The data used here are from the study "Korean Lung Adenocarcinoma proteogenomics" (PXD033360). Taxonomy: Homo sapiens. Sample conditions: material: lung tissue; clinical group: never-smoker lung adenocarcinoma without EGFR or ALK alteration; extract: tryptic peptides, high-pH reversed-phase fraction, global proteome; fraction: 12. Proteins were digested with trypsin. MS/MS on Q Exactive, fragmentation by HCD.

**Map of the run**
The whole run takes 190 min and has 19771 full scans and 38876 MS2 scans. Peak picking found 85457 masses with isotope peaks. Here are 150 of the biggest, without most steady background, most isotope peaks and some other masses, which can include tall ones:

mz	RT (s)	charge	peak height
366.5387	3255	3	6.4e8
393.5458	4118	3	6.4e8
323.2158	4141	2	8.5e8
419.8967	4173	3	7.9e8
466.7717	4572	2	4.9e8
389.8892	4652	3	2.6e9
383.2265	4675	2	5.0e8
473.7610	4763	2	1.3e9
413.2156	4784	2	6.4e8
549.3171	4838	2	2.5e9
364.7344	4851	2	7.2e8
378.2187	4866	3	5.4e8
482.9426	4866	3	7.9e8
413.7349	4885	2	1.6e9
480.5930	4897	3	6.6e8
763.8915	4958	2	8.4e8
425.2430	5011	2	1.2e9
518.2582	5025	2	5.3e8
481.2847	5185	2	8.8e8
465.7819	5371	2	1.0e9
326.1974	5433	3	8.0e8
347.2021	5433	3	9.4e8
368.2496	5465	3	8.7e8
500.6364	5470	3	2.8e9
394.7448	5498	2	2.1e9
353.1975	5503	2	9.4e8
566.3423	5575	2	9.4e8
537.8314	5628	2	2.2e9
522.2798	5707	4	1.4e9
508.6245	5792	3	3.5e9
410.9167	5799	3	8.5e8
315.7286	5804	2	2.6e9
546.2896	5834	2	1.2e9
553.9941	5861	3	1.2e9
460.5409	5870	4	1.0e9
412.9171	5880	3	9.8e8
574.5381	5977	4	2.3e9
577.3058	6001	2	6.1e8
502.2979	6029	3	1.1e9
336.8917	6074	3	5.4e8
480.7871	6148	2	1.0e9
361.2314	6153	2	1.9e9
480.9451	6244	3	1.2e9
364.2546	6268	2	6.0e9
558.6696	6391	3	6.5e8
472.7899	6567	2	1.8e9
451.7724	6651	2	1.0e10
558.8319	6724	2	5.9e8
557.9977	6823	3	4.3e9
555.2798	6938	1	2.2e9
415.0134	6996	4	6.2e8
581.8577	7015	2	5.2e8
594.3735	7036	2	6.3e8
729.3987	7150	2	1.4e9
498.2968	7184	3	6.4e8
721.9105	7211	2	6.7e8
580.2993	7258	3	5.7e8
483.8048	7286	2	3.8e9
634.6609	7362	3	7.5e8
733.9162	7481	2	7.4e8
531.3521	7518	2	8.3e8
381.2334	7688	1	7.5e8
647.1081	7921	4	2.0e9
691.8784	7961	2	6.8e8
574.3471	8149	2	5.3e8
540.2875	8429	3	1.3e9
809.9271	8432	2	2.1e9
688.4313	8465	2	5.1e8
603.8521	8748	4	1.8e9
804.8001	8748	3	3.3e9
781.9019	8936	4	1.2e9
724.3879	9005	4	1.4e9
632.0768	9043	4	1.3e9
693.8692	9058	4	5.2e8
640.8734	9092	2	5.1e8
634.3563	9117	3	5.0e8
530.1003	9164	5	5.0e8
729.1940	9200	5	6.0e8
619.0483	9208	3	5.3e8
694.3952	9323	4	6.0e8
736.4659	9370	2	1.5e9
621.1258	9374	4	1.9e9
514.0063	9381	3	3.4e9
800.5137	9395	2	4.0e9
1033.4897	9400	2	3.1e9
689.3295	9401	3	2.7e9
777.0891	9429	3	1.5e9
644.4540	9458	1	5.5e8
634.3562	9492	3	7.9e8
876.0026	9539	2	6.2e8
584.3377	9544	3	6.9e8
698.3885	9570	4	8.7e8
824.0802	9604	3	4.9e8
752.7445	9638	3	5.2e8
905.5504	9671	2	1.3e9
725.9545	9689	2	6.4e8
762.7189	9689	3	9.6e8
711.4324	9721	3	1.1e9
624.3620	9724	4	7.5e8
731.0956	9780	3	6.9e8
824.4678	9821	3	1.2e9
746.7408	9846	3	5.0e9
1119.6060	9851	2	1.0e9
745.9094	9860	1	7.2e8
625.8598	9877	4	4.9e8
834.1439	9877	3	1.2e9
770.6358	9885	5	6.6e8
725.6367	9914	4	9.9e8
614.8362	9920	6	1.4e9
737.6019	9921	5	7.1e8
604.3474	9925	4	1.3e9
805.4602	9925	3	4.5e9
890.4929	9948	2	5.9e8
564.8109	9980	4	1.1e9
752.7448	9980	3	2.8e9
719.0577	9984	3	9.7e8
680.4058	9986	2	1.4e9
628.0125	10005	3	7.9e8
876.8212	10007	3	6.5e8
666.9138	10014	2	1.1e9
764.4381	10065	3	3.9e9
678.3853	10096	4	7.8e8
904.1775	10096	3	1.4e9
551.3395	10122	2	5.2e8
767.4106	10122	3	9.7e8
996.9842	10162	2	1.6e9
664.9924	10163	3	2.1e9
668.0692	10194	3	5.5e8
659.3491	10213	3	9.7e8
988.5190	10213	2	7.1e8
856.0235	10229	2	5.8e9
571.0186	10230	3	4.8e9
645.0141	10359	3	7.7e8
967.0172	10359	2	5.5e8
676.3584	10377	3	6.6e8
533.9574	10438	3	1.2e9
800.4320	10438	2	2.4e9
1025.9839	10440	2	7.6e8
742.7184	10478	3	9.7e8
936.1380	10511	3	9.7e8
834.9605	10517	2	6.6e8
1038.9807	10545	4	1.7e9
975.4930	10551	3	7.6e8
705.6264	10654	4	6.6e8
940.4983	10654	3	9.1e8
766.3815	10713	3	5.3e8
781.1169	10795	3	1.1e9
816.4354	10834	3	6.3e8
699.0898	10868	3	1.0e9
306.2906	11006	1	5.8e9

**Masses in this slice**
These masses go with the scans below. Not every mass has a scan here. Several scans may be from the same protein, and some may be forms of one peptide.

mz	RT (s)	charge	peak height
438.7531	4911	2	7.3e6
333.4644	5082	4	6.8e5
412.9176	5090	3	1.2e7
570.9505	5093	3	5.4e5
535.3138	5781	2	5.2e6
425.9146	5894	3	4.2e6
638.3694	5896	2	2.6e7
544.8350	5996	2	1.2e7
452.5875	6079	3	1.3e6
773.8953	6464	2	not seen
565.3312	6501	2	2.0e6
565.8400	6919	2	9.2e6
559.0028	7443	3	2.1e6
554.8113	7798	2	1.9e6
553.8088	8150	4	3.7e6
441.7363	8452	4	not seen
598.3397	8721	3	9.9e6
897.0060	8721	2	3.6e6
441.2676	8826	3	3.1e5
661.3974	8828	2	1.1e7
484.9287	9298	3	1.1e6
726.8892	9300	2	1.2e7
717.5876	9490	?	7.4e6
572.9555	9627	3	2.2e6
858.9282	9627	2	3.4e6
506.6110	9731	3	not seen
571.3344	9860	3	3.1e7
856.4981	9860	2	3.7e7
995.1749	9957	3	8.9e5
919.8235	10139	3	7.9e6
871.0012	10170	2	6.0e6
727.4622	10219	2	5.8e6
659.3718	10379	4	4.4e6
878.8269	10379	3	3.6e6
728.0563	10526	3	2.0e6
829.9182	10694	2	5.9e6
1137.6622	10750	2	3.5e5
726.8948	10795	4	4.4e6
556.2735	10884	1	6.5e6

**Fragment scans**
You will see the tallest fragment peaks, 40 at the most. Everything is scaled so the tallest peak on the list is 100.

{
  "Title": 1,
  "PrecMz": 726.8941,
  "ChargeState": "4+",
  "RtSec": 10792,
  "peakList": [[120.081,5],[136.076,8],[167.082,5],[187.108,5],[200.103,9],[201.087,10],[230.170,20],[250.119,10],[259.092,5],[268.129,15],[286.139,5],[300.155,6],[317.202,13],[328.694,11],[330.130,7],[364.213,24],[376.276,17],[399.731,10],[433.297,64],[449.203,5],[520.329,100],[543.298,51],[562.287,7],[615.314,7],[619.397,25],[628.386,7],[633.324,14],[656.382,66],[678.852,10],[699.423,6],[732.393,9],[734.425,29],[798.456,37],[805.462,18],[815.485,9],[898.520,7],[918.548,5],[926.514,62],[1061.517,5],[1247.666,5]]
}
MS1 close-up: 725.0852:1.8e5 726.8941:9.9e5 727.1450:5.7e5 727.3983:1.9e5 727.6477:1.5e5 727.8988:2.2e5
Sequence: [TMT6plex]-SPELAAQPSTYLAVAEELADVSGK[TMT6plex], 0.99
Peak assignments:
136.076 → imm. Y
187.108 → int(VS)
200.103 → int(AQ)
201.087 → int(AE)
230.170 → whole tag
259.092 → int(EE)
268.129 → int(PST-H2O)
286.139 → int(PST)
300.155 → int(VAE)
317.202 → b1
330.130 → int(AEE)
376.276 → y1
433.297 → y2
449.203 → int(PSTY)
520.329 → y3
543.298 → b3
562.287 → int(PSTYL)
619.397 → y4
628.386 → a4
633.324 → int(PSTYLA)
656.382 → b4
734.425 → y5
798.456 → b6
805.462 → y6
898.520 → a7
918.548 → y7
926.514 → b7
1247.666 → y10

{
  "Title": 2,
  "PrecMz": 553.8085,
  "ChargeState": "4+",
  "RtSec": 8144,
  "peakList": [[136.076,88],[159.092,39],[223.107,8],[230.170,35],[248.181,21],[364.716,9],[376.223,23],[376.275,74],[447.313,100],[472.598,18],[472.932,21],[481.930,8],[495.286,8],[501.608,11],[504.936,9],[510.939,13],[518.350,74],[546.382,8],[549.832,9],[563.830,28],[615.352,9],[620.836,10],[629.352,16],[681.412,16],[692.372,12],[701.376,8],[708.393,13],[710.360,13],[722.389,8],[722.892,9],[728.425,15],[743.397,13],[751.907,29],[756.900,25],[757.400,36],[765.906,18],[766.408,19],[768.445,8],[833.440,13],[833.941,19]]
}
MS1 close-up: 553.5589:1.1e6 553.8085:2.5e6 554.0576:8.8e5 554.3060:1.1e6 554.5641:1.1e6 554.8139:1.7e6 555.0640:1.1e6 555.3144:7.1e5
Sequence: [TMT6plex]-RLNDRIEMWSYAAK[TMT6plex] with an M+1 precursor, 0.99
Peak assignments:
136.076 → imm. Y
159.092 → imm. W
230.170 → whole tag
364.716 → b4^2
376.223 → b7^3
376.275 → y1
447.313 → y2
481.930 → b9^3
510.939 → b10^3
518.350 → y3
563.830 → b7^2
620.836 → b8-NH3^2
629.352 → b8^2
681.412 → y4
722.389 → b9^2
722.892 → b9^2 isotope
728.425 → b4
756.900 → b10-H2O^2
757.400 → b10-NH3^2
765.906 → b10^2
766.408 → b10^2 isotope
768.445 → y5

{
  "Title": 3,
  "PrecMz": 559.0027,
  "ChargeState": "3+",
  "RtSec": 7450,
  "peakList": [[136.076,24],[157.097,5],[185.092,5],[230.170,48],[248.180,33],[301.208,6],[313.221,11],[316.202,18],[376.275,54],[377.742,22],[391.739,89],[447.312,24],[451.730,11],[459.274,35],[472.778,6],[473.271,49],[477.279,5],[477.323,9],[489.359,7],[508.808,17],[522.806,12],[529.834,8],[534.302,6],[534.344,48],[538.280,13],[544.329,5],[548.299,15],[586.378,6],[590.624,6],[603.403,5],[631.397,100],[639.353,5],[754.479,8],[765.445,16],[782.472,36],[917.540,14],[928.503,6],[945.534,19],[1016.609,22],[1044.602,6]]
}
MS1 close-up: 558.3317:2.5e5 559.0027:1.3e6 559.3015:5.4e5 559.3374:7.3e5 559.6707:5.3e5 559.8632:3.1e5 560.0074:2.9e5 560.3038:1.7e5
Sequence: [TMT6plex]-RGPLEYVPSAK[TMT6plex], 0.99
Peak assignments:
136.076 → imm. Y
157.097 → int(PS-CO)
185.092 → int(PS)
230.170 → whole tag
316.202 → y4^2
376.275 → y1
391.739 → b5^2
447.312 → y2
473.271 → b6^2
522.806 → b7^2
534.344 → y3
631.397 → y4
754.479 → a5
765.445 → b5-NH3
782.472 → b5
917.540 → a6
928.503 → b6-NH3
945.534 → b6
1016.609 → a7
1044.602 → b7

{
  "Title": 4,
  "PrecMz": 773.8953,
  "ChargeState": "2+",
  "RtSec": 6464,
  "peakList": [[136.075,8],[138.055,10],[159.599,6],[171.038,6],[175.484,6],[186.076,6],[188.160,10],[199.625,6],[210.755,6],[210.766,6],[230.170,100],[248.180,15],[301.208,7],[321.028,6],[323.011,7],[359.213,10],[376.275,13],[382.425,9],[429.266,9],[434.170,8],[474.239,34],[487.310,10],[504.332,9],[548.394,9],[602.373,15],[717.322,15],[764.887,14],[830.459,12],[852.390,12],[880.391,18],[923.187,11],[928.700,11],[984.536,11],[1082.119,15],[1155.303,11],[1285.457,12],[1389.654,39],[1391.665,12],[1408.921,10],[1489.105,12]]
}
Sequence: [TMT6plex]-EDENYYQK[TMT6plex], 0.99
Peak assignments:
136.075 → imm. Y
230.170 → whole tag
359.213 → b1
376.275 → y1
474.239 → b2
487.310 → y2-NH3
504.332 → y2
717.322 → b4
764.887 → prec-H2O^2
830.459 → y4
852.390 → a5
880.391 → b5

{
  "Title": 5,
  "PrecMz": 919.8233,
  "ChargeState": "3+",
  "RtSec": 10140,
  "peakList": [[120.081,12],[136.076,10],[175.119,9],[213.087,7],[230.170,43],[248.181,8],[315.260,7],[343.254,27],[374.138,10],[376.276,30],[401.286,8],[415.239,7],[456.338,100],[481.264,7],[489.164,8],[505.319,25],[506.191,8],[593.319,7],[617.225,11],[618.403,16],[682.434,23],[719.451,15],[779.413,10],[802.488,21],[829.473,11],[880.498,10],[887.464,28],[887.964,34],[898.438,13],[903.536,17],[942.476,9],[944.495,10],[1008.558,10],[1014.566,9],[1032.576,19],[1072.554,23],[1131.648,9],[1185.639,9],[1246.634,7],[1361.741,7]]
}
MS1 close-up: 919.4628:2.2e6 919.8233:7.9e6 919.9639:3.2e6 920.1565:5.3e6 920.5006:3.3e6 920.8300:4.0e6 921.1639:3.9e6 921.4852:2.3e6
Sequence: [TMT6plex]-LIPEM[Oxidation]DQIFTEVEM[Oxidation]TTLEK[TMT6plex], 0.90
Peak assignments:
120.081 → imm. F
230.170 → whole tag
315.260 → a1
343.254 → b1
374.138 → int(PEM[Oxidation])
376.276 → y1
456.338 → b2
489.164 → int(PEM[Oxidation]D)
505.319 → y2
617.225 → int(PEM[Oxidation]DQ)
618.403 → y3
682.434 → b4
719.451 → y4
802.488 → y5-H2O
829.473 → b5
880.498 → b6-CH4SO
903.536 → y6-CH4SO
944.495 → b6
1008.558 → b7-CH4SO
1032.576 → y7-CH4SO
1072.554 → b7
1131.648 → y8-CH4SO
1185.639 → b8
1361.741 → y10-CH4SO

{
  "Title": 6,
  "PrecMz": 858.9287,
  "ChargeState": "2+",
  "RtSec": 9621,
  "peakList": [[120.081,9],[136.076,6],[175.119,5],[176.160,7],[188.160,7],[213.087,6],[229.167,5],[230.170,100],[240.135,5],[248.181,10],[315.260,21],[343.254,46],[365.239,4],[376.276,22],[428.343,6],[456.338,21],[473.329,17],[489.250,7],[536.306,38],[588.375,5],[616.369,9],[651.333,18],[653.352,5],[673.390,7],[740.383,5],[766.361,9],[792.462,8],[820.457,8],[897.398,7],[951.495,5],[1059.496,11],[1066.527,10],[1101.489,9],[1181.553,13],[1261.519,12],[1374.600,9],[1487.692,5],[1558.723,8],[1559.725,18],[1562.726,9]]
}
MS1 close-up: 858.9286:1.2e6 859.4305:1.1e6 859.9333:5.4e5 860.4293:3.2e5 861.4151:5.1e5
Sequence: [TMT6plex]-LIC[Carbamidomethyl]GFMDDC[Carbamidomethyl]K[TMT6plex], 0.99
Peak assignments:
120.081 → imm. F
230.170 → whole tag
315.260 → a1
343.254 → b1
376.276 → y1
428.343 → a2
456.338 → b2
536.306 → y2
588.375 → a3
616.369 → b3
651.333 → y3
673.390 → b4
766.361 → y4
792.462 → a5
820.457 → b5
897.398 → y5
951.495 → b6
1066.527 → b7
1101.489 → y7
1181.553 → b8
1261.519 → y8
1374.600 → y9

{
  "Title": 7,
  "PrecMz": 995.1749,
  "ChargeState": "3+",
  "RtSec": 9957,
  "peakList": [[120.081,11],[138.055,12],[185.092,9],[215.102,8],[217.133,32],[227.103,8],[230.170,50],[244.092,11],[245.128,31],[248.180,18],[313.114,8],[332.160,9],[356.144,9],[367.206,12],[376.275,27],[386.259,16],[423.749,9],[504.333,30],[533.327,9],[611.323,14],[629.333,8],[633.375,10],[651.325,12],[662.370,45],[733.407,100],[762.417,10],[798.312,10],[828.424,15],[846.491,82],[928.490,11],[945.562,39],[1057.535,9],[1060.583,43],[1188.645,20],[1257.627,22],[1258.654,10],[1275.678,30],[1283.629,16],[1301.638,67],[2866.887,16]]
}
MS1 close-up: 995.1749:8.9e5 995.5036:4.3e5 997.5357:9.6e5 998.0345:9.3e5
Sequence: [TMT6plex]-GVFEAIVDQSPFVPEETM[Oxidation]EEQK[TMT6plex], 0.99
Peak assignments:
120.081 → imm. F
185.092 → int(SP)
215.102 → int(VD)
217.133 → int(PF-CO)
227.103 → int(PE)
230.170 → whole tag
244.092 → int(DQ)
245.128 → int(PF)
332.160 → int(SPF)
356.144 → int(PEE)
376.275 → y1
386.259 → b2
504.333 → y2
533.327 → b3
633.375 → y3
662.370 → b4
733.407 → b5
762.417 → y4
846.491 → b6
945.562 → b7
1060.583 → b8
1188.645 → b9
1258.654 → b10-NH3
1275.678 → b10
1301.638 → y9-CH4SO

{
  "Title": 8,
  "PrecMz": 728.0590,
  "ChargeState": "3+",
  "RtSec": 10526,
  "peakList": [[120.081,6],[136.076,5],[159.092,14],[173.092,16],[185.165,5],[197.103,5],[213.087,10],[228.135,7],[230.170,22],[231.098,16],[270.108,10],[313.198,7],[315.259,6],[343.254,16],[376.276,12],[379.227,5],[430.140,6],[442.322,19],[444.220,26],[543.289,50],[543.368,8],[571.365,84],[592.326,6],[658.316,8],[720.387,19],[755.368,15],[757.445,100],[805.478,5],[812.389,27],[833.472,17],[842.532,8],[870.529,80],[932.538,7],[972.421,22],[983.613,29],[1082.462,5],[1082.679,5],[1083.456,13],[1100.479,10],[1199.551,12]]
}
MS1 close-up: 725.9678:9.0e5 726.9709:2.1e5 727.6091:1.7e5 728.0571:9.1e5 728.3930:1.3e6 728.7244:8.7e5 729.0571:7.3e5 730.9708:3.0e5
Sequence: [TMT6plex]-LVEWIIVQC[Carbamidomethyl]GPDVGRPD, 0.99
Peak assignments:
159.092 → imm. W
213.087 → y2-H2O
228.135 → int(VQ)
230.170 → whole tag
231.098 → y2
270.108 → int(GPD)
313.198 → int(VGR)
315.259 → a1
343.254 → b1
430.140 → int(C[Carbamidomethyl]GPD)
442.322 → b2
444.220 → y4
543.289 → y5
543.368 → a3
571.365 → b3
658.316 → y6
755.368 → y7
757.445 → b4
812.389 → y8
842.532 → a5
870.529 → b5
972.421 → y9
983.613 → b6
1082.462 → y10-H2O
1082.679 → b7
1083.456 → y10-NH3
1100.479 → y10
1199.551 → y11

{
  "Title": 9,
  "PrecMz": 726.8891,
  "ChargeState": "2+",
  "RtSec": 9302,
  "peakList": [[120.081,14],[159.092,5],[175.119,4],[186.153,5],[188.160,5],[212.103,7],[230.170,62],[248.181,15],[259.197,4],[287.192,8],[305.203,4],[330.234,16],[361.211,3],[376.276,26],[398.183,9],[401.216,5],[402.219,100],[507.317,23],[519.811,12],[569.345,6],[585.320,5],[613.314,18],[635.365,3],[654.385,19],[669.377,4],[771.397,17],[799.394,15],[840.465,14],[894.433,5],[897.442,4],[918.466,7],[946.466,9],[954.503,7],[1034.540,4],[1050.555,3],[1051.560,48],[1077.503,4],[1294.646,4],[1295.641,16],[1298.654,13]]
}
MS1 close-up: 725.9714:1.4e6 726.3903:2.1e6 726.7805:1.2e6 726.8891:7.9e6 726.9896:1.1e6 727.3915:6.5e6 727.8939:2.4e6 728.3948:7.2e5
Sequence: [TMT6plex]-GDPNWFMK[TMT6plex], 0.99
Peak assignments:
120.081 → imm. F
159.092 → imm. W
212.103 → int(PN)
230.170 → whole tag
259.197 → a1
287.192 → b1
376.276 → y1
398.183 → int(PNW)
402.219 → b2
507.317 → y2
585.320 → a4
613.314 → b4
654.385 → y3
771.397 → a5
799.394 → b5
840.465 → y4
918.466 → a6
946.466 → b6
954.503 → y5
1034.540 → y6-NH3
1051.560 → y6
1077.503 → b7

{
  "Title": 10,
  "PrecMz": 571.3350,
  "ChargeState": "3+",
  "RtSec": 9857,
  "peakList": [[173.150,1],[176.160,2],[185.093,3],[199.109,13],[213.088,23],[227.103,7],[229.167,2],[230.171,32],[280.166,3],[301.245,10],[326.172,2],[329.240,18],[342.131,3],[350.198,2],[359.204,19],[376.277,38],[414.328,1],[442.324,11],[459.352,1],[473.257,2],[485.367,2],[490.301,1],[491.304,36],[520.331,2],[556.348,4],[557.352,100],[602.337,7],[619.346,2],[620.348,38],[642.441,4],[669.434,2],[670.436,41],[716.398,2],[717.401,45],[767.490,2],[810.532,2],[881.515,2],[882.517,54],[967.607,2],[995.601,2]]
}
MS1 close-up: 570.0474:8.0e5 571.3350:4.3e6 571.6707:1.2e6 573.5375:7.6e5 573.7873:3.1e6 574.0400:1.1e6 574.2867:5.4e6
Sequence: [TMT6plex]-VLDLPDLPEDK[TMT6plex], 0.99
Peak assignments:
185.093 → int(PD-CO)
199.109 → int(PE-CO)
213.088 → int(PD)
227.103 → int(PE)
230.171 → whole tag
301.245 → a1
326.172 → int(DLP)
329.240 → b1
342.131 → int(PED)
350.198 → y4-H2O^2
359.204 → y4^2
376.277 → y1
414.328 → a2
442.324 → b2
473.257 → y6^2
491.304 → y2
557.352 → b3
602.337 → y3-H2O
620.348 → y3
642.441 → a4
670.436 → b4
717.401 → y4
767.490 → b5
882.517 → b6
967.607 → a7
995.601 → b7

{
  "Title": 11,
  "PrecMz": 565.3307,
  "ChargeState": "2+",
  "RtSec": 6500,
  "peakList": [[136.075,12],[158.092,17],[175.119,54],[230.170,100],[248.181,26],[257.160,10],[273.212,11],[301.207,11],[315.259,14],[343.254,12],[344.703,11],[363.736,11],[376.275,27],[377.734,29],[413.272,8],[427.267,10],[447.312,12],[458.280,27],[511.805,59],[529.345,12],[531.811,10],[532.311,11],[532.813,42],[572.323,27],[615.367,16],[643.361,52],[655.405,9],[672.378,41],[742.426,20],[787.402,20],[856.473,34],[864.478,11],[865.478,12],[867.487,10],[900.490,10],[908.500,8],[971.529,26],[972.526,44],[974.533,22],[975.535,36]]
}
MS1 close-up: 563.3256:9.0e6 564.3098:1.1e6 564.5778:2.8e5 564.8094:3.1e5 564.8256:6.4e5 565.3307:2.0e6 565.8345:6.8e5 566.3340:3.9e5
Sequence: [TMT6plex]-IDNAVNVR, 0.99
Peak assignments:
158.092 → y1-NH3
175.119 → y1
230.170 → whole tag
257.160 → y2-NH3
315.259 → a1
343.254 → b1
458.280 → b2
572.323 → b3
615.367 → a4
643.361 → b4
672.378 → y6
742.426 → b5
787.402 → y7
856.473 → b6

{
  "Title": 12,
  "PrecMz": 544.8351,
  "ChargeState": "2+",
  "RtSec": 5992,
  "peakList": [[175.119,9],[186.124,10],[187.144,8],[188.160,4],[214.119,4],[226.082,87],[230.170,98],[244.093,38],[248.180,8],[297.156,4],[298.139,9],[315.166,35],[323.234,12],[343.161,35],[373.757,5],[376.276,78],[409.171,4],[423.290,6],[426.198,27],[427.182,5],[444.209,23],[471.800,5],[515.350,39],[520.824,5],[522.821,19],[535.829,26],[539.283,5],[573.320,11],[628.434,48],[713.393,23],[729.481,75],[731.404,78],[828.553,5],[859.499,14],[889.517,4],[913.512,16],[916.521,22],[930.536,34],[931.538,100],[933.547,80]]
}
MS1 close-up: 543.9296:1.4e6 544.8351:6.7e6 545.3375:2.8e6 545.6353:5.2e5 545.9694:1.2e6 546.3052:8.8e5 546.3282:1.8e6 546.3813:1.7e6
Sequence: [Acetyl]-SNVTLRK[TMT6plex], 0.95
Peak assignments:
186.124 → int(NV-CO)
214.119 → int(NV)
226.082 → b2-H2O
230.170 → whole tag
244.093 → b2
315.166 → a3
343.161 → b3
373.757 → y4^2
376.276 → y1
423.290 → y5^2
426.198 → b4-H2O
427.182 → b4-NH3
444.209 → b4
471.800 → y6-NH3^2
515.350 → y2-NH3
535.829 → prec-H2O^2
539.283 → b5-H2O
628.434 → y3-NH3
713.393 → b6
729.481 → y4-NH3
828.553 → y5-NH3

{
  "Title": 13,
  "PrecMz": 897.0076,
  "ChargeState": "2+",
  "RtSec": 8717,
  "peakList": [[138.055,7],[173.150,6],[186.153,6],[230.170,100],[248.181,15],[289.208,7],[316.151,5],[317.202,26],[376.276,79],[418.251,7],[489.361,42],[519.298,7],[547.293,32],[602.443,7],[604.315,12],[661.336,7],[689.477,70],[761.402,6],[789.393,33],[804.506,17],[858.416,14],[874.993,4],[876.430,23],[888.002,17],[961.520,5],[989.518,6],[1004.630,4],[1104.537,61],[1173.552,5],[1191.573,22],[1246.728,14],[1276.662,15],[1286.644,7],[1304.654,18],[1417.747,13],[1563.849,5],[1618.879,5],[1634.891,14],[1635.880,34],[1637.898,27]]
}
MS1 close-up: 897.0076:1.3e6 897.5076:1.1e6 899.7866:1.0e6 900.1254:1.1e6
Sequence: [TMT6plex]-STEGGQSLDSLIK[TMT6plex], 0.99
Peak assignments:
230.170 → whole tag
289.208 → a1
316.151 → int(SLD)
317.202 → b1
376.276 → y1
418.251 → b2
489.361 → y2
519.298 → a3
547.293 → b3
602.443 → y3
604.315 → b4
661.336 → b5
689.477 → y4
761.402 → a6
789.393 → b6
804.506 → y5
858.416 → b7-H2O
876.430 → b7
888.002 → prec-H2O^2
961.520 → a8
989.518 → b8
1004.630 → y7
1104.537 → b9
1173.552 → b10-H2O
1191.573 → b10
1246.728 → y10
1276.662 → a11
1286.644 → b11-H2O
1304.654 → b11
1417.747 → b12

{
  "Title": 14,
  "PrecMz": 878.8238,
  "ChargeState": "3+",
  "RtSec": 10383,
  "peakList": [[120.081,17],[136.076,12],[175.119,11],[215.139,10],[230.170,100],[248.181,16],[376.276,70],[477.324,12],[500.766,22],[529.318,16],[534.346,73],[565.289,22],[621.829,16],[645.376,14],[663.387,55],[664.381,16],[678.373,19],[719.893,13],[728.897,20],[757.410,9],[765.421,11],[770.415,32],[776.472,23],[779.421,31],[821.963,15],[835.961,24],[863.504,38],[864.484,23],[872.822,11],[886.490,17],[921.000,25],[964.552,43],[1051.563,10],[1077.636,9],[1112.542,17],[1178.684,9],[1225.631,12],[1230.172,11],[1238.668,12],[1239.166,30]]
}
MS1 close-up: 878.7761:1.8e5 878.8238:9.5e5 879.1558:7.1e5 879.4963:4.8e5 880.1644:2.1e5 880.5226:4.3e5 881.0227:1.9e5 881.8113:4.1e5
Sequence: [TMT6plex]-GLEAERDELLTTLTSLEGTK[TMT6plex], 0.99
Peak assignments:
215.139 → int(LT)
230.170 → whole tag
376.276 → y1
477.324 → y2
500.766 → b7^2
529.318 → b3
534.346 → y3
565.289 → b8^2
621.829 → b9^2
645.376 → y4-H2O
663.387 → y4
678.373 → b10^2
719.893 → b11-H2O^2
728.897 → b11^2
770.415 → b12-H2O^2
776.472 → y5
779.421 → b12^2
835.961 → b13^2
863.504 → y6
872.822 → prec-H2O^3
886.490 → b14^2
921.000 → b15-H2O^2
964.552 → y7
1077.636 → y8
1112.542 → b8-NH3
1178.684 → y9
1225.631 → b9-NH3

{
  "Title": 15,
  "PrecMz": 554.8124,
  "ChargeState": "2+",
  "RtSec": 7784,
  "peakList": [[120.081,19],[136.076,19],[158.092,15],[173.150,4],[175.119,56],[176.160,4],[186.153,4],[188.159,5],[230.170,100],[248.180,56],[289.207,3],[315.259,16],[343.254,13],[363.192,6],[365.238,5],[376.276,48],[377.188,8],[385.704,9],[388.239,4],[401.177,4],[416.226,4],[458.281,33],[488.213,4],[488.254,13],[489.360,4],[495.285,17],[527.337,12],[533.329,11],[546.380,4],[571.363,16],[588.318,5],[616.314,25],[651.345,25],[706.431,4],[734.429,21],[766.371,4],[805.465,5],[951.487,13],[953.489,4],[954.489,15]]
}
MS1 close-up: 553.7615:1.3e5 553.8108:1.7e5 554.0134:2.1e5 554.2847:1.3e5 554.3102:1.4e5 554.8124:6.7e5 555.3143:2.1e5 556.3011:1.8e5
Sequence: [TMT6plex]-IDIYAER, 0.99
Peak assignments:
136.076 → imm. Y
158.092 → y1-NH3
175.119 → y1
230.170 → whole tag
315.259 → a1
343.254 → b1
458.281 → b2
571.363 → b3
651.345 → y5
706.431 → a4
734.429 → b4
766.371 → y6
805.465 → b5

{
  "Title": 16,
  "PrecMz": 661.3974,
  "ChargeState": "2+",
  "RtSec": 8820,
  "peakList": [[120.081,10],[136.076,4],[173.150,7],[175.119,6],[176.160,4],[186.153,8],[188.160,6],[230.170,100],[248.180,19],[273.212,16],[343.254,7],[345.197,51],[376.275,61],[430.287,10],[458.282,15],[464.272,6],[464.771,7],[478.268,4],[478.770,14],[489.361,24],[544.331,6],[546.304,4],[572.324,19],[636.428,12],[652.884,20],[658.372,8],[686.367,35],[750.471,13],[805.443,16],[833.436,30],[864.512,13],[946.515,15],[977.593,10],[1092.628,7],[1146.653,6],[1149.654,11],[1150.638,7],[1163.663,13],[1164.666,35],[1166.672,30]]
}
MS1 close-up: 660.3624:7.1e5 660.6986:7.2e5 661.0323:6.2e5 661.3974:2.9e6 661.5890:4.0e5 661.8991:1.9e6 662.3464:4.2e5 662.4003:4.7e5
Sequence: [TMT6plex]-DLNNFIK[TMT6plex], 0.99
Peak assignments:
120.081 → imm. F
230.170 → whole tag
345.197 → b1
376.275 → y1
430.287 → a2
458.282 → b2
489.361 → y2
544.331 → a3
572.324 → b3
636.428 → y3
652.884 → prec-NH3^2
658.372 → a4
686.367 → b4
750.471 → y4
805.443 → a5
833.436 → b5
864.512 → y5
946.515 → b6
977.593 → y6

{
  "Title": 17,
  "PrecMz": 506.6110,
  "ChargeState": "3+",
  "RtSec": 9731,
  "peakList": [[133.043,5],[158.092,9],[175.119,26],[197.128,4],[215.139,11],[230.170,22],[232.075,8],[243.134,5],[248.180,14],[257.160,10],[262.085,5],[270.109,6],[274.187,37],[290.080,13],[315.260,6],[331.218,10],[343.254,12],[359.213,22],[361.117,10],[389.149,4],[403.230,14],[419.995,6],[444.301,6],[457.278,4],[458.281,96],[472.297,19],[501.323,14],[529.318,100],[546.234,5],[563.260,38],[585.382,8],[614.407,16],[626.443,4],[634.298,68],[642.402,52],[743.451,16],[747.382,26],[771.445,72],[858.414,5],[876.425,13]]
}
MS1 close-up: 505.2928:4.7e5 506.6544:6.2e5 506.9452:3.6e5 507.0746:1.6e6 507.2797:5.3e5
Sequence: [TMT6plex]-LDALEIAC[Carbamidomethyl]EVR, 0.99
Peak assignments:
133.043 → imm. C(cam)
158.092 → y1-NH3
175.119 → y1
215.139 → int(LE-CO)
230.170 → whole tag
232.075 → int(AC[Carbamidomethyl])
243.134 → int(LE)
257.160 → y2-NH3
262.085 → int(C[Carbamidomethyl]E-CO)
274.187 → y2
290.080 → int(C[Carbamidomethyl]E)
315.260 → a1
343.254 → b1
361.117 → int(AC[Carbamidomethyl]E)
389.149 → int(C[Carbamidomethyl]EV)
403.230 → y3
458.281 → b2
501.323 → a3
529.318 → b3
546.234 → y4-NH3
563.260 → y4
614.407 → a4
634.298 → y5
642.402 → b4
743.451 → a5
747.382 → y6
771.445 → b5
858.414 → y7-H2O
876.425 → y7

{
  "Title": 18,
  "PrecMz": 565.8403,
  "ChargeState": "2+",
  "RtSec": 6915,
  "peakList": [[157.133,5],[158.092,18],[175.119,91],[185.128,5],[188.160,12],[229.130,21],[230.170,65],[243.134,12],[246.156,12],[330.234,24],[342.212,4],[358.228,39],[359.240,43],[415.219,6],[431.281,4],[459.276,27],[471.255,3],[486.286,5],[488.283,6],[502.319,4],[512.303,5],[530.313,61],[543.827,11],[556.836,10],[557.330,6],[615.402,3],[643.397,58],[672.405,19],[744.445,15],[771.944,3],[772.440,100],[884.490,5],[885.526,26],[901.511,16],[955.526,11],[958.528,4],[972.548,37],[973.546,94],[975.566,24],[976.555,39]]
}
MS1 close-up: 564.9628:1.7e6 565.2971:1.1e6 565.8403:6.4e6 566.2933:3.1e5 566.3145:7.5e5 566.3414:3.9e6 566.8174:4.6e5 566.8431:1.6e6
Sequence: [TMT6plex]-QTALELAR, 0.99
Peak assignments:
157.133 → int(AL-CO)
158.092 → y1-NH3
175.119 → y1
185.128 → int(AL)
229.130 → y2-NH3
230.170 → whole tag
243.134 → int(LE)
246.156 → y2
330.234 → a1
342.212 → y3-NH3
358.228 → b1
359.240 → y3
415.219 → int(TALE)
431.281 → a2
459.276 → b2
471.255 → y4-NH3
488.283 → y4
502.319 → a3
512.303 → b3-H2O
530.313 → b3
556.836 → prec-H2O^2
557.330 → prec-NH3^2
615.402 → a4
643.397 → b4
672.405 → y6
744.445 → a5
772.440 → b5
885.526 → b6

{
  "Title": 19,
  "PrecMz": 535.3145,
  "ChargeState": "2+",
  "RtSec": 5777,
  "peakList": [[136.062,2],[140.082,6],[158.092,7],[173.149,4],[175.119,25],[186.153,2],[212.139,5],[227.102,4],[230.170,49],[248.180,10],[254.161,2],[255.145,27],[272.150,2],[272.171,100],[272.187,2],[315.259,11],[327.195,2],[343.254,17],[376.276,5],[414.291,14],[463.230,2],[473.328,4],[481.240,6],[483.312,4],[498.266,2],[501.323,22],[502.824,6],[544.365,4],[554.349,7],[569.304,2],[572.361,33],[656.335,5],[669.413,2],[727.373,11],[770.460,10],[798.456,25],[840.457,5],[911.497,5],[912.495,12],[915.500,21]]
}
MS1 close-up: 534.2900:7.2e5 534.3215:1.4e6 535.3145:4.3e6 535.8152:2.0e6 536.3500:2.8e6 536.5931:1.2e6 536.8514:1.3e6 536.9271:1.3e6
Sequence: [TMT6plex]-IASAPEPR, 0.99
Peak assignments:
158.092 → y1-NH3
175.119 → y1
227.102 → int(PE)
230.170 → whole tag
254.161 → y2-H2O
255.145 → y2-NH3
272.171 → y2
315.259 → a1
343.254 → b1
414.291 → b2
473.328 → a3
481.240 → y4-NH3
483.312 → b3-H2O
498.266 → y4
501.323 → b3
544.365 → a4
554.349 → b4-H2O
569.304 → y5
572.361 → b4
656.335 → y6
669.413 → b5
727.373 → y7
770.460 → a6
798.456 → b6

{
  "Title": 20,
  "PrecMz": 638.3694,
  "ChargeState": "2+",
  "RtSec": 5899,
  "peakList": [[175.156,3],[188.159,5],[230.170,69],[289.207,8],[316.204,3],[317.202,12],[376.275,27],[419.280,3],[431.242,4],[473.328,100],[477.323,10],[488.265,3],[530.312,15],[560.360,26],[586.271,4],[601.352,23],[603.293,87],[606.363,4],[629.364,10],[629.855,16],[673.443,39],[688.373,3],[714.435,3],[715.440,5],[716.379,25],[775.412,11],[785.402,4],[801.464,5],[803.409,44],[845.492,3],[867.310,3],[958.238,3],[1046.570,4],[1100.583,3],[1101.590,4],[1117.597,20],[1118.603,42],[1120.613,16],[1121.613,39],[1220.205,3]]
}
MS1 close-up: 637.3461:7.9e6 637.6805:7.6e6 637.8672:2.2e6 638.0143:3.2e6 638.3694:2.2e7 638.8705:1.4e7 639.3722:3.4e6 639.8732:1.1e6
Sequence: [TMT6plex]-SNGDLSPK[TMT6plex], 0.99
Peak assignments:
230.170 → whole tag
289.207 → a1
317.202 → b1
376.275 → y1
431.242 → b2
473.328 → y2
488.265 → b3
560.360 → y3
586.271 → b4-NH3
603.293 → b4
629.364 → prec-H2O^2
629.855 → prec-NH3^2
673.443 → y4
716.379 → b5
775.412 → a6
785.402 → b6-H2O
803.409 → b6
845.492 → y6
Probably mixed in: [TMT6plex]-TAQALSSGSGSQETK[TMT6plex] [z=3] - y2 477.323, b3 530.312, b4 601.352, y3 606.363, b5 714.435, b6 801.464

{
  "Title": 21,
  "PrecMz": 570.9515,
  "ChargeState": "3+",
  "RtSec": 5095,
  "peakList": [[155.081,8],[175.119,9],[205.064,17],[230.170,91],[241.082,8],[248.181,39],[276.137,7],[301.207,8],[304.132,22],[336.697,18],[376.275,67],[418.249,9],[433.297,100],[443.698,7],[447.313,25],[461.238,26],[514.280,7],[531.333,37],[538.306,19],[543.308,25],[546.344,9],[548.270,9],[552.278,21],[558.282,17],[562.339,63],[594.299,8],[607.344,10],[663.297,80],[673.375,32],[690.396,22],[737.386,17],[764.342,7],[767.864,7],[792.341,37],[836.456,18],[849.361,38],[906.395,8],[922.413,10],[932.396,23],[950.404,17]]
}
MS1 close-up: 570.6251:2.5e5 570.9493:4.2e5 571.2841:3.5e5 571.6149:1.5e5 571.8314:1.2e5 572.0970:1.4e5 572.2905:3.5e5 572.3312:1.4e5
Sequence: [TMT6plex]-AC[Carbamidomethyl]SDEGTAQEGK[TMT6plex], 0.99
Peak assignments:
230.170 → whole tag
301.207 → b1
336.697 → y4-H2O^2
376.275 → y1
433.297 → y2
461.238 → b2
548.270 → b3
562.339 → y3
663.297 → b4
673.375 → y4-NH3
690.396 → y4
764.342 → a5
792.341 → b5
849.361 → b6
922.413 → a7
932.396 → b7-H2O
950.404 → b7

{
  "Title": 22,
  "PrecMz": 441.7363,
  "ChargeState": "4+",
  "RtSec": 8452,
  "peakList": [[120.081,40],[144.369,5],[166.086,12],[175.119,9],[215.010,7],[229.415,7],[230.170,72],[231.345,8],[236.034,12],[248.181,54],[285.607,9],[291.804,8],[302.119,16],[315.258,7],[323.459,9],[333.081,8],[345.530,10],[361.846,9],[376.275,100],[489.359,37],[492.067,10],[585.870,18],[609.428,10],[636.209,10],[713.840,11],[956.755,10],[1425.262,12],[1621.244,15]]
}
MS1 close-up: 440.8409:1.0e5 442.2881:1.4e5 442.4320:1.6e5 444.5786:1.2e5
Sequence: unidentified

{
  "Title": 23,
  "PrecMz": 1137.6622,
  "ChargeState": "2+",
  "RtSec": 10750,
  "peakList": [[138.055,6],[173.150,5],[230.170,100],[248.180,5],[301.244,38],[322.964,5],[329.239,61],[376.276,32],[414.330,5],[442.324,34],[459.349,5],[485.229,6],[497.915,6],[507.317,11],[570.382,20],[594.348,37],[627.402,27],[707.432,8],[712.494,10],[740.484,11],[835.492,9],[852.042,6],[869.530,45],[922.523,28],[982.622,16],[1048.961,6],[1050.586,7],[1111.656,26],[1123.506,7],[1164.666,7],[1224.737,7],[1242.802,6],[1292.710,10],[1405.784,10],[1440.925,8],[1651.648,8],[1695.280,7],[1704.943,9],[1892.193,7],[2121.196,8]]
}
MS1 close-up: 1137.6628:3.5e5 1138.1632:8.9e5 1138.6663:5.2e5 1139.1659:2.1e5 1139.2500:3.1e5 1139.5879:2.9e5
Sequence: [TMT6plex]-VLQGLEIELQSQLSMK[TMT6plex], 0.99
Peak assignments:
230.170 → whole tag
301.244 → a1
329.239 → b1
376.276 → y1
414.330 → a2
442.324 → b2
507.317 → y2
570.382 → b3
594.348 → y3
627.402 → b4
707.432 → y4
712.494 → a5
740.484 → b5
835.492 → y5
869.530 → b6
922.523 → y6
982.622 → b7
1050.586 → y7
1111.656 → b8
1224.737 → b9
1292.710 → y9
1405.784 → y10
1704.943 → y13

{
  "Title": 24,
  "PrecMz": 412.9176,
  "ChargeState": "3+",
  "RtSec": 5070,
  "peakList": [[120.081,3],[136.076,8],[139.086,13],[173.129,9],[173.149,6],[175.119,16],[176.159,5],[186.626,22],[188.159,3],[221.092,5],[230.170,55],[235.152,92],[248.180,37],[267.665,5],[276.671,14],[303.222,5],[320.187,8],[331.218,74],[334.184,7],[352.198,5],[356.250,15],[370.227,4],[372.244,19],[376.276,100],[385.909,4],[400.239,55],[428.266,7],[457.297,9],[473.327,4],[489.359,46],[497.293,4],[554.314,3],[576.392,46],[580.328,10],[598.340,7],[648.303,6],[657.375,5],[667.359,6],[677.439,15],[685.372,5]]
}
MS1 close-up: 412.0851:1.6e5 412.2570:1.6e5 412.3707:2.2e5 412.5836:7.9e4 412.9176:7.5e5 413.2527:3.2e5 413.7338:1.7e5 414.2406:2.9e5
Sequence: [TMT6plex]-AAPEPLRPR with an M+1 precursor, 0.30
Peak assignments:
175.119 → y1
230.170 → whole tag
372.244 → b2
428.266 → y3
580.328 → b4-H2O
598.340 → b4

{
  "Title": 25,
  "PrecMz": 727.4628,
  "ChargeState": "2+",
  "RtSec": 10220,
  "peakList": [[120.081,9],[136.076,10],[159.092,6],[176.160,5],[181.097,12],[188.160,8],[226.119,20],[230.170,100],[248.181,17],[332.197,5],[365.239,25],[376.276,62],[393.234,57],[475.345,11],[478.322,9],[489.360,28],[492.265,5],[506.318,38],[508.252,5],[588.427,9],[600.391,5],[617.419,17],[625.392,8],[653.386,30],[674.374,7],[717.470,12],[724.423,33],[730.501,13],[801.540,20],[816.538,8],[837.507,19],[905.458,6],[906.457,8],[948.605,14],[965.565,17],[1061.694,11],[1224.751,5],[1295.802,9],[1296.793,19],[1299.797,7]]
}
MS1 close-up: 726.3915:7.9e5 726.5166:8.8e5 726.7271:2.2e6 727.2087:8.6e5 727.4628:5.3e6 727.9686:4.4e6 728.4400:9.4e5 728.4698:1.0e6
Sequence: [TMT6plex]-YLFALQLK[TMT6plex], 0.99
Peak assignments:
120.081 → imm. F
136.076 → imm. Y
230.170 → whole tag
332.197 → int(LFA)
365.239 → a1
376.276 → y1
393.234 → b1
478.322 → a2
489.360 → y2
506.318 → b2
600.391 → y3-NH3
617.419 → y3
625.392 → a3
653.386 → b3
724.423 → b4
730.501 → y4
801.540 → y5
837.507 → b5
948.605 → y6
965.565 → b6
1061.694 → y7

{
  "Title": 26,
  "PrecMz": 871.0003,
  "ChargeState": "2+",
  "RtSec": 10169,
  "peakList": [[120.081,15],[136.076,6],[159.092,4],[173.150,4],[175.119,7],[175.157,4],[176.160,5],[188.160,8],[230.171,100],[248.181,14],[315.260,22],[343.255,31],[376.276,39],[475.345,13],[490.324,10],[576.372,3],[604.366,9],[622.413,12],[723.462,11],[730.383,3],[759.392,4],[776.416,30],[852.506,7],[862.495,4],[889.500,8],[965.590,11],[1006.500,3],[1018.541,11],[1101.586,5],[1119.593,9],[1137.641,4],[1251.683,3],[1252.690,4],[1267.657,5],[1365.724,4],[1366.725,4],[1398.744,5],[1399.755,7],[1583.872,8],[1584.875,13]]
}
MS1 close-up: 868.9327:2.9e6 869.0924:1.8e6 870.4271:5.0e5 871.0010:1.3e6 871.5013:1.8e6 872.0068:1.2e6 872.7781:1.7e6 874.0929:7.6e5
Sequence: [TMT6plex]-LFNGDLETFVK[TMT6plex], 0.99
Peak assignments:
120.081 → imm. F
230.171 → whole tag
315.260 → a1
343.255 → b1
376.276 → y1
475.345 → y2
490.324 → b2
576.372 → a3
604.366 → b3
622.413 → y3
723.462 → y4
759.392 → b5-NH3
776.416 → b5
852.506 → y5
862.495 → prec-NH3^2
889.500 → b6
965.590 → y6
1018.541 → b7
1101.586 → b8-H2O
1119.593 → b8
1137.641 → y8
1251.683 → y9
1252.690 → y9 isotope
1365.724 → b10
1366.725 → b10 isotope
1398.744 → y10
1399.755 → y10 isotope

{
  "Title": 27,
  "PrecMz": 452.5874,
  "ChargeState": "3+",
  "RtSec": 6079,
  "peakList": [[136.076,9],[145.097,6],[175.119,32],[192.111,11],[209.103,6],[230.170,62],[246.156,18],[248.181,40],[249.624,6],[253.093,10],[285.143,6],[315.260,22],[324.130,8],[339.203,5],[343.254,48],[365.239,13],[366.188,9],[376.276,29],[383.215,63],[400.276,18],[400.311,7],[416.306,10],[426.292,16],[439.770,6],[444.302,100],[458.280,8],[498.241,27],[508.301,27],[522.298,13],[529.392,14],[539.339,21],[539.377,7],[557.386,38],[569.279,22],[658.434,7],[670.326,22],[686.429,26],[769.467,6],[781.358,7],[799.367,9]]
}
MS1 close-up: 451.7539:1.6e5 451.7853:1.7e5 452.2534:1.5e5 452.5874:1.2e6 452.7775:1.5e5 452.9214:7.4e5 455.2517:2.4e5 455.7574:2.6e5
Sequence: [TMT6plex]-ITIETADHAR, 0.99
Peak assignments:
175.119 → y1
192.111 → y3^2
209.103 → int(HA)
230.170 → whole tag
246.156 → y2
249.624 → y4^2
253.093 → int(DH)
285.143 → y5^2
315.260 → a1
324.130 → int(ADH)
343.254 → b1
366.188 → y3-NH3
383.215 → y3
416.306 → a2
426.292 → b2-H2O
444.302 → b2
498.241 → y4
529.392 → a3
539.377 → b3-H2O
557.386 → b3
569.279 → y5
658.434 → a4
670.326 → y6
686.429 → b4
769.467 → b5-H2O
781.358 → y7-H2O
799.367 → y7

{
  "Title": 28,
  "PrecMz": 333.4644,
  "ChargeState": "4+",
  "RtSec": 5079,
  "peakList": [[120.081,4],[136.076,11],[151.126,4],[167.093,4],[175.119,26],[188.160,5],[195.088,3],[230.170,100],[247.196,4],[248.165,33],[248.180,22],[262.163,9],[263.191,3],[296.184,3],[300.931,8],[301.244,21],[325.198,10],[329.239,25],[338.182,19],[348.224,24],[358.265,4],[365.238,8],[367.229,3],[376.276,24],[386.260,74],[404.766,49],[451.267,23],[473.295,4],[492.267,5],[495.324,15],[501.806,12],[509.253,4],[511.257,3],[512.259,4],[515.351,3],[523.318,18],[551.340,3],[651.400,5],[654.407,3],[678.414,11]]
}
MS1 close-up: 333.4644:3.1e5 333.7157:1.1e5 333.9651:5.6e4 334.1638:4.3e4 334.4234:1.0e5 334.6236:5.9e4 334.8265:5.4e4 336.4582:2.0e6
Sequence: [TMT6plex]-VGHIYRK[TMT6plex], 0.99
Peak assignments:
136.076 → imm. Y
167.093 → int(GH-CO)
195.088 → int(GH)
230.170 → whole tag
262.163 → b3^2
301.244 → a1
329.239 → b1
348.224 → y3^2
358.265 → a2
376.276 → y1
386.260 → b2
404.766 → y4^2
473.295 → y5^2
495.324 → a3
501.806 → y6^2
515.351 → y2-NH3
523.318 → b3
678.414 → y3-NH3

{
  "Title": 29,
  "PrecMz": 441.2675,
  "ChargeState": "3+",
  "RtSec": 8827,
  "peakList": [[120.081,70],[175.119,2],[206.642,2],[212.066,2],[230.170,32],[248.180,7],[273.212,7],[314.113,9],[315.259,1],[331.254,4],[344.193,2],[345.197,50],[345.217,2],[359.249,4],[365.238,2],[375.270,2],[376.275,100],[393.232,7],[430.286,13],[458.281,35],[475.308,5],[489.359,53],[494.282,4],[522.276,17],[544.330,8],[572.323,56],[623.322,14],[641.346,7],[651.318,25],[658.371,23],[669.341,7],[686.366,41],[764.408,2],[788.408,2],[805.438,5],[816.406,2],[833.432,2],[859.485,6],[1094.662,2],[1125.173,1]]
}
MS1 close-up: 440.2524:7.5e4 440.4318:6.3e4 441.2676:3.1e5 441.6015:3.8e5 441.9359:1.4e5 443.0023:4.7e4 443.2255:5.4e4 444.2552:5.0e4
The same neutral mass as scan 16, in a different charge state and at about the same time. Shared peaks include that scan's b1, b2, b3, b4, b5, y1 and y2.
Sequence: [TMT6plex]-DLNNFIK[TMT6plex], 0.98
Peak assignments:
120.081 → imm. F
230.170 → whole tag
345.197 → b1
359.249 → y1-NH3
376.275 → y1
430.286 → a2
458.281 → b2
489.359 → y2
544.330 → a3
572.323 → b3
658.371 → a4
669.341 → b4-NH3
686.366 → b4
805.438 → a5
816.406 → b5-NH3
833.432 → b5

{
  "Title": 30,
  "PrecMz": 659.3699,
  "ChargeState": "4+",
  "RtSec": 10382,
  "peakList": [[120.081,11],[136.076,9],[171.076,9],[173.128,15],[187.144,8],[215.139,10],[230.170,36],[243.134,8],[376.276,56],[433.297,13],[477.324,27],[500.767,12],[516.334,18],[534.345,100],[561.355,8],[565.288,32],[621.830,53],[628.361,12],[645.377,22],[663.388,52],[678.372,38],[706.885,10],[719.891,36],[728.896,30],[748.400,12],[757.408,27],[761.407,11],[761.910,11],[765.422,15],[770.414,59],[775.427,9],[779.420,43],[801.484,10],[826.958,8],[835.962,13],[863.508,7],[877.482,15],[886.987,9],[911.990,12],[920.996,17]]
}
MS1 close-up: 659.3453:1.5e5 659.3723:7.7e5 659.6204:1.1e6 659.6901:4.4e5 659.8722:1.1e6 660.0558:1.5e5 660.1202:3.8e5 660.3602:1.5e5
The same neutral mass as scan 14, in a different charge state and at about the same time. Shared peaks include that scan's b11^2, b12^2, b13^2, y1, y2, y3, y4 and y6.
Sequence: [TMT6plex]-GLEAERDELLTTLTSLEGTK[TMT6plex], 0.99
Peak assignments:
187.144 → int(LT-CO)
215.139 → int(LT)
230.170 → whole tag
243.134 → int(LE)
376.276 → y1
477.324 → y2
500.767 → b7^2
516.334 → y3-H2O
534.345 → y3
565.288 → b8^2
621.830 → b9^2
645.377 → y4-H2O
663.388 → y4
678.372 → b10^2
719.891 → b11-H2O^2
728.896 → b11^2
770.414 → b12-H2O^2
779.420 → b12^2
826.958 → b13-H2O^2
835.962 → b13^2
863.508 → y6
877.482 → b14-H2O^2
920.996 → b15-H2O^2

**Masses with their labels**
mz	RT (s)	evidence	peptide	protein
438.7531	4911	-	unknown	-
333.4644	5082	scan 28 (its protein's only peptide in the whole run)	[TMT6plex]-VGHIYRK[TMT6plex]	GALNT10 (or a close relative) (rests on one peptide)
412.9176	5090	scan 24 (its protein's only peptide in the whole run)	[TMT6plex]-AAPEPLRPR with an M+1 precursor (only a guess)	NHERF2, if the peptide is right (rests on one peptide)
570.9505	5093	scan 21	[TMT6plex]-AC[Carbamidomethyl]SDEGTAQEGK[TMT6plex]	MARCKSL1
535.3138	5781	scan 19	[TMT6plex]-IASAPEPR	CC2D1A
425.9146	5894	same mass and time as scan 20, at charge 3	[TMT6plex]-SNGDLSPK[TMT6plex]	MARCKSL1
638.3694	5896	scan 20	[TMT6plex]-SNGDLSPK[TMT6plex]	MARCKSL1
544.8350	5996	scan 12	[Acetyl]-SNVTLRK[TMT6plex]	SCEL
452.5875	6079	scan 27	[TMT6plex]-ITIETADHAR	MVP
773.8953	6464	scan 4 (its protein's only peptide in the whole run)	[TMT6plex]-EDENYYQK[TMT6plex]	NOSTRIN (rests on one peptide)
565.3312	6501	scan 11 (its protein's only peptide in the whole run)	[TMT6plex]-IDNAVNVR	TARS3 (rests on one peptide)
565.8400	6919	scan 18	[TMT6plex]-QTALELAR	RDH13
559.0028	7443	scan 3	[TMT6plex]-RGPLEYVPSAK[TMT6plex]	MVP
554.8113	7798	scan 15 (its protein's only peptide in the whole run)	[TMT6plex]-IDIYAER	MORC2 (rests on one peptide)
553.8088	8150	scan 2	[TMT6plex]-RLNDRIEMWSYAAK[TMT6plex] with an M+1 precursor	GLG1
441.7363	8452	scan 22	unknown	-
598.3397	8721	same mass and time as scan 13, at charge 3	[TMT6plex]-STEGGQSLDSLIK[TMT6plex]	SCEL
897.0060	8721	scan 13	[TMT6plex]-STEGGQSLDSLIK[TMT6plex]	SCEL
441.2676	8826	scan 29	[TMT6plex]-DLNNFIK[TMT6plex]	SCEL
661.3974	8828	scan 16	[TMT6plex]-DLNNFIK[TMT6plex]	SCEL
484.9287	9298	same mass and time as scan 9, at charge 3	[TMT6plex]-GDPNWFMK[TMT6plex]	TAGLN
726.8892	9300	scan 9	[TMT6plex]-GDPNWFMK[TMT6plex]	TAGLN
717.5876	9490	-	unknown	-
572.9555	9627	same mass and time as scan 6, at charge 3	[TMT6plex]-LIC[Carbamidomethyl]GFMDDC[Carbamidomethyl]K[TMT6plex]	GLG1
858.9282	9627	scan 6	[TMT6plex]-LIC[Carbamidomethyl]GFMDDC[Carbamidomethyl]K[TMT6plex]	GLG1
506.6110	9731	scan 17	[TMT6plex]-LDALEIAC[Carbamidomethyl]EVR	CC2D1A
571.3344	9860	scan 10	[TMT6plex]-VLDLPDLPEDK[TMT6plex]	HYOU1
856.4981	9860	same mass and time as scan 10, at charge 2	[TMT6plex]-VLDLPDLPEDK[TMT6plex]	HYOU1
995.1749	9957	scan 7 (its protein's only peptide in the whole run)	[TMT6plex]-GVFEAIVDQSPFVPEETM[Oxidation]EEQK[TMT6plex]	RRP1B (rests on one peptide)
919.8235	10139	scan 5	[TMT6plex]-LIPEM[Oxidation]DQIFTEVEM[Oxidation]TTLEK[TMT6plex]	HYOU1
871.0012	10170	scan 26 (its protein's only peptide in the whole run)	[TMT6plex]-LFNGDLETFVK[TMT6plex]	SRGAP1 (rests on one peptide)
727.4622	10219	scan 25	[TMT6plex]-YLFALQLK[TMT6plex]	FARP2
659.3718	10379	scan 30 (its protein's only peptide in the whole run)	[TMT6plex]-GLEAERDELLTTLTSLEGTK[TMT6plex]	CARD10 (rests on one peptide)
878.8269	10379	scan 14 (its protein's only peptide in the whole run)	[TMT6plex]-GLEAERDELLTTLTSLEGTK[TMT6plex]	CARD10 (rests on one peptide)
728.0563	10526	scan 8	[TMT6plex]-LVEWIIVQC[Carbamidomethyl]GPDVGRPD	TAGLN
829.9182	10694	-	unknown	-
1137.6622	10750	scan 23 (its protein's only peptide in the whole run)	[TMT6plex]-VLQGLEIELQSQLSMK[TMT6plex]	KRT16 (or a close relative), a contaminant (rests on one peptide)
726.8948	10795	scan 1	[TMT6plex]-SPELAAQPSTYLAVAEELADVSGK[TMT6plex]	RDH13
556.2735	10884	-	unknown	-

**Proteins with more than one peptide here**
- Scans 1 and 18: 2 peptides of Retinol dehydrogenase 13 (RDH13, Q8NBN7). These scans cover residues 53-60 and 263-286 of its 331 residues.
- Scans 2 and 6: 2 peptides of Golgi apparatus protein 1 (GLG1, Q92896). These scans cover residues 233-242 and 1111-1124 of its 1179 residues.
- Scans 3 and 27: 2 peptides of Major vault protein (MVP, Q14764). These scans cover residues 360-370 and 527-536 of its 893 residues.
- Scans 5 and 10: 2 peptides of Hypoxia up-regulated protein 1 (HYOU1, Q9Y4L1). These scans cover residues 705-715 and 841-859 of its 999 residues.
- Scans 8 and 9: 2 peptides of Transgelin (TAGLN, Q01995). These scans cover residues 30-46 and 147-154 of its 201 residues.
- Scans 12, 13, 16 and 29: 3 peptides of Sciellin (SCEL, O95171). These scans cover residues 2-8, 409-415 and 423-435 of its 688 residues.
- Scans 17 and 19: 2 peptides of Coiled-coil and C2 domain-containing protein 1A (CC2D1A, Q6P1N0). These scans cover residues 218-225 and 758-768 of its 951 residues.
- Scans 20 and 21: 2 peptides of MARCKS-related protein (MARCKSL1, P49006). These scans cover residues 36-43 and 133-144 of its 195 residues.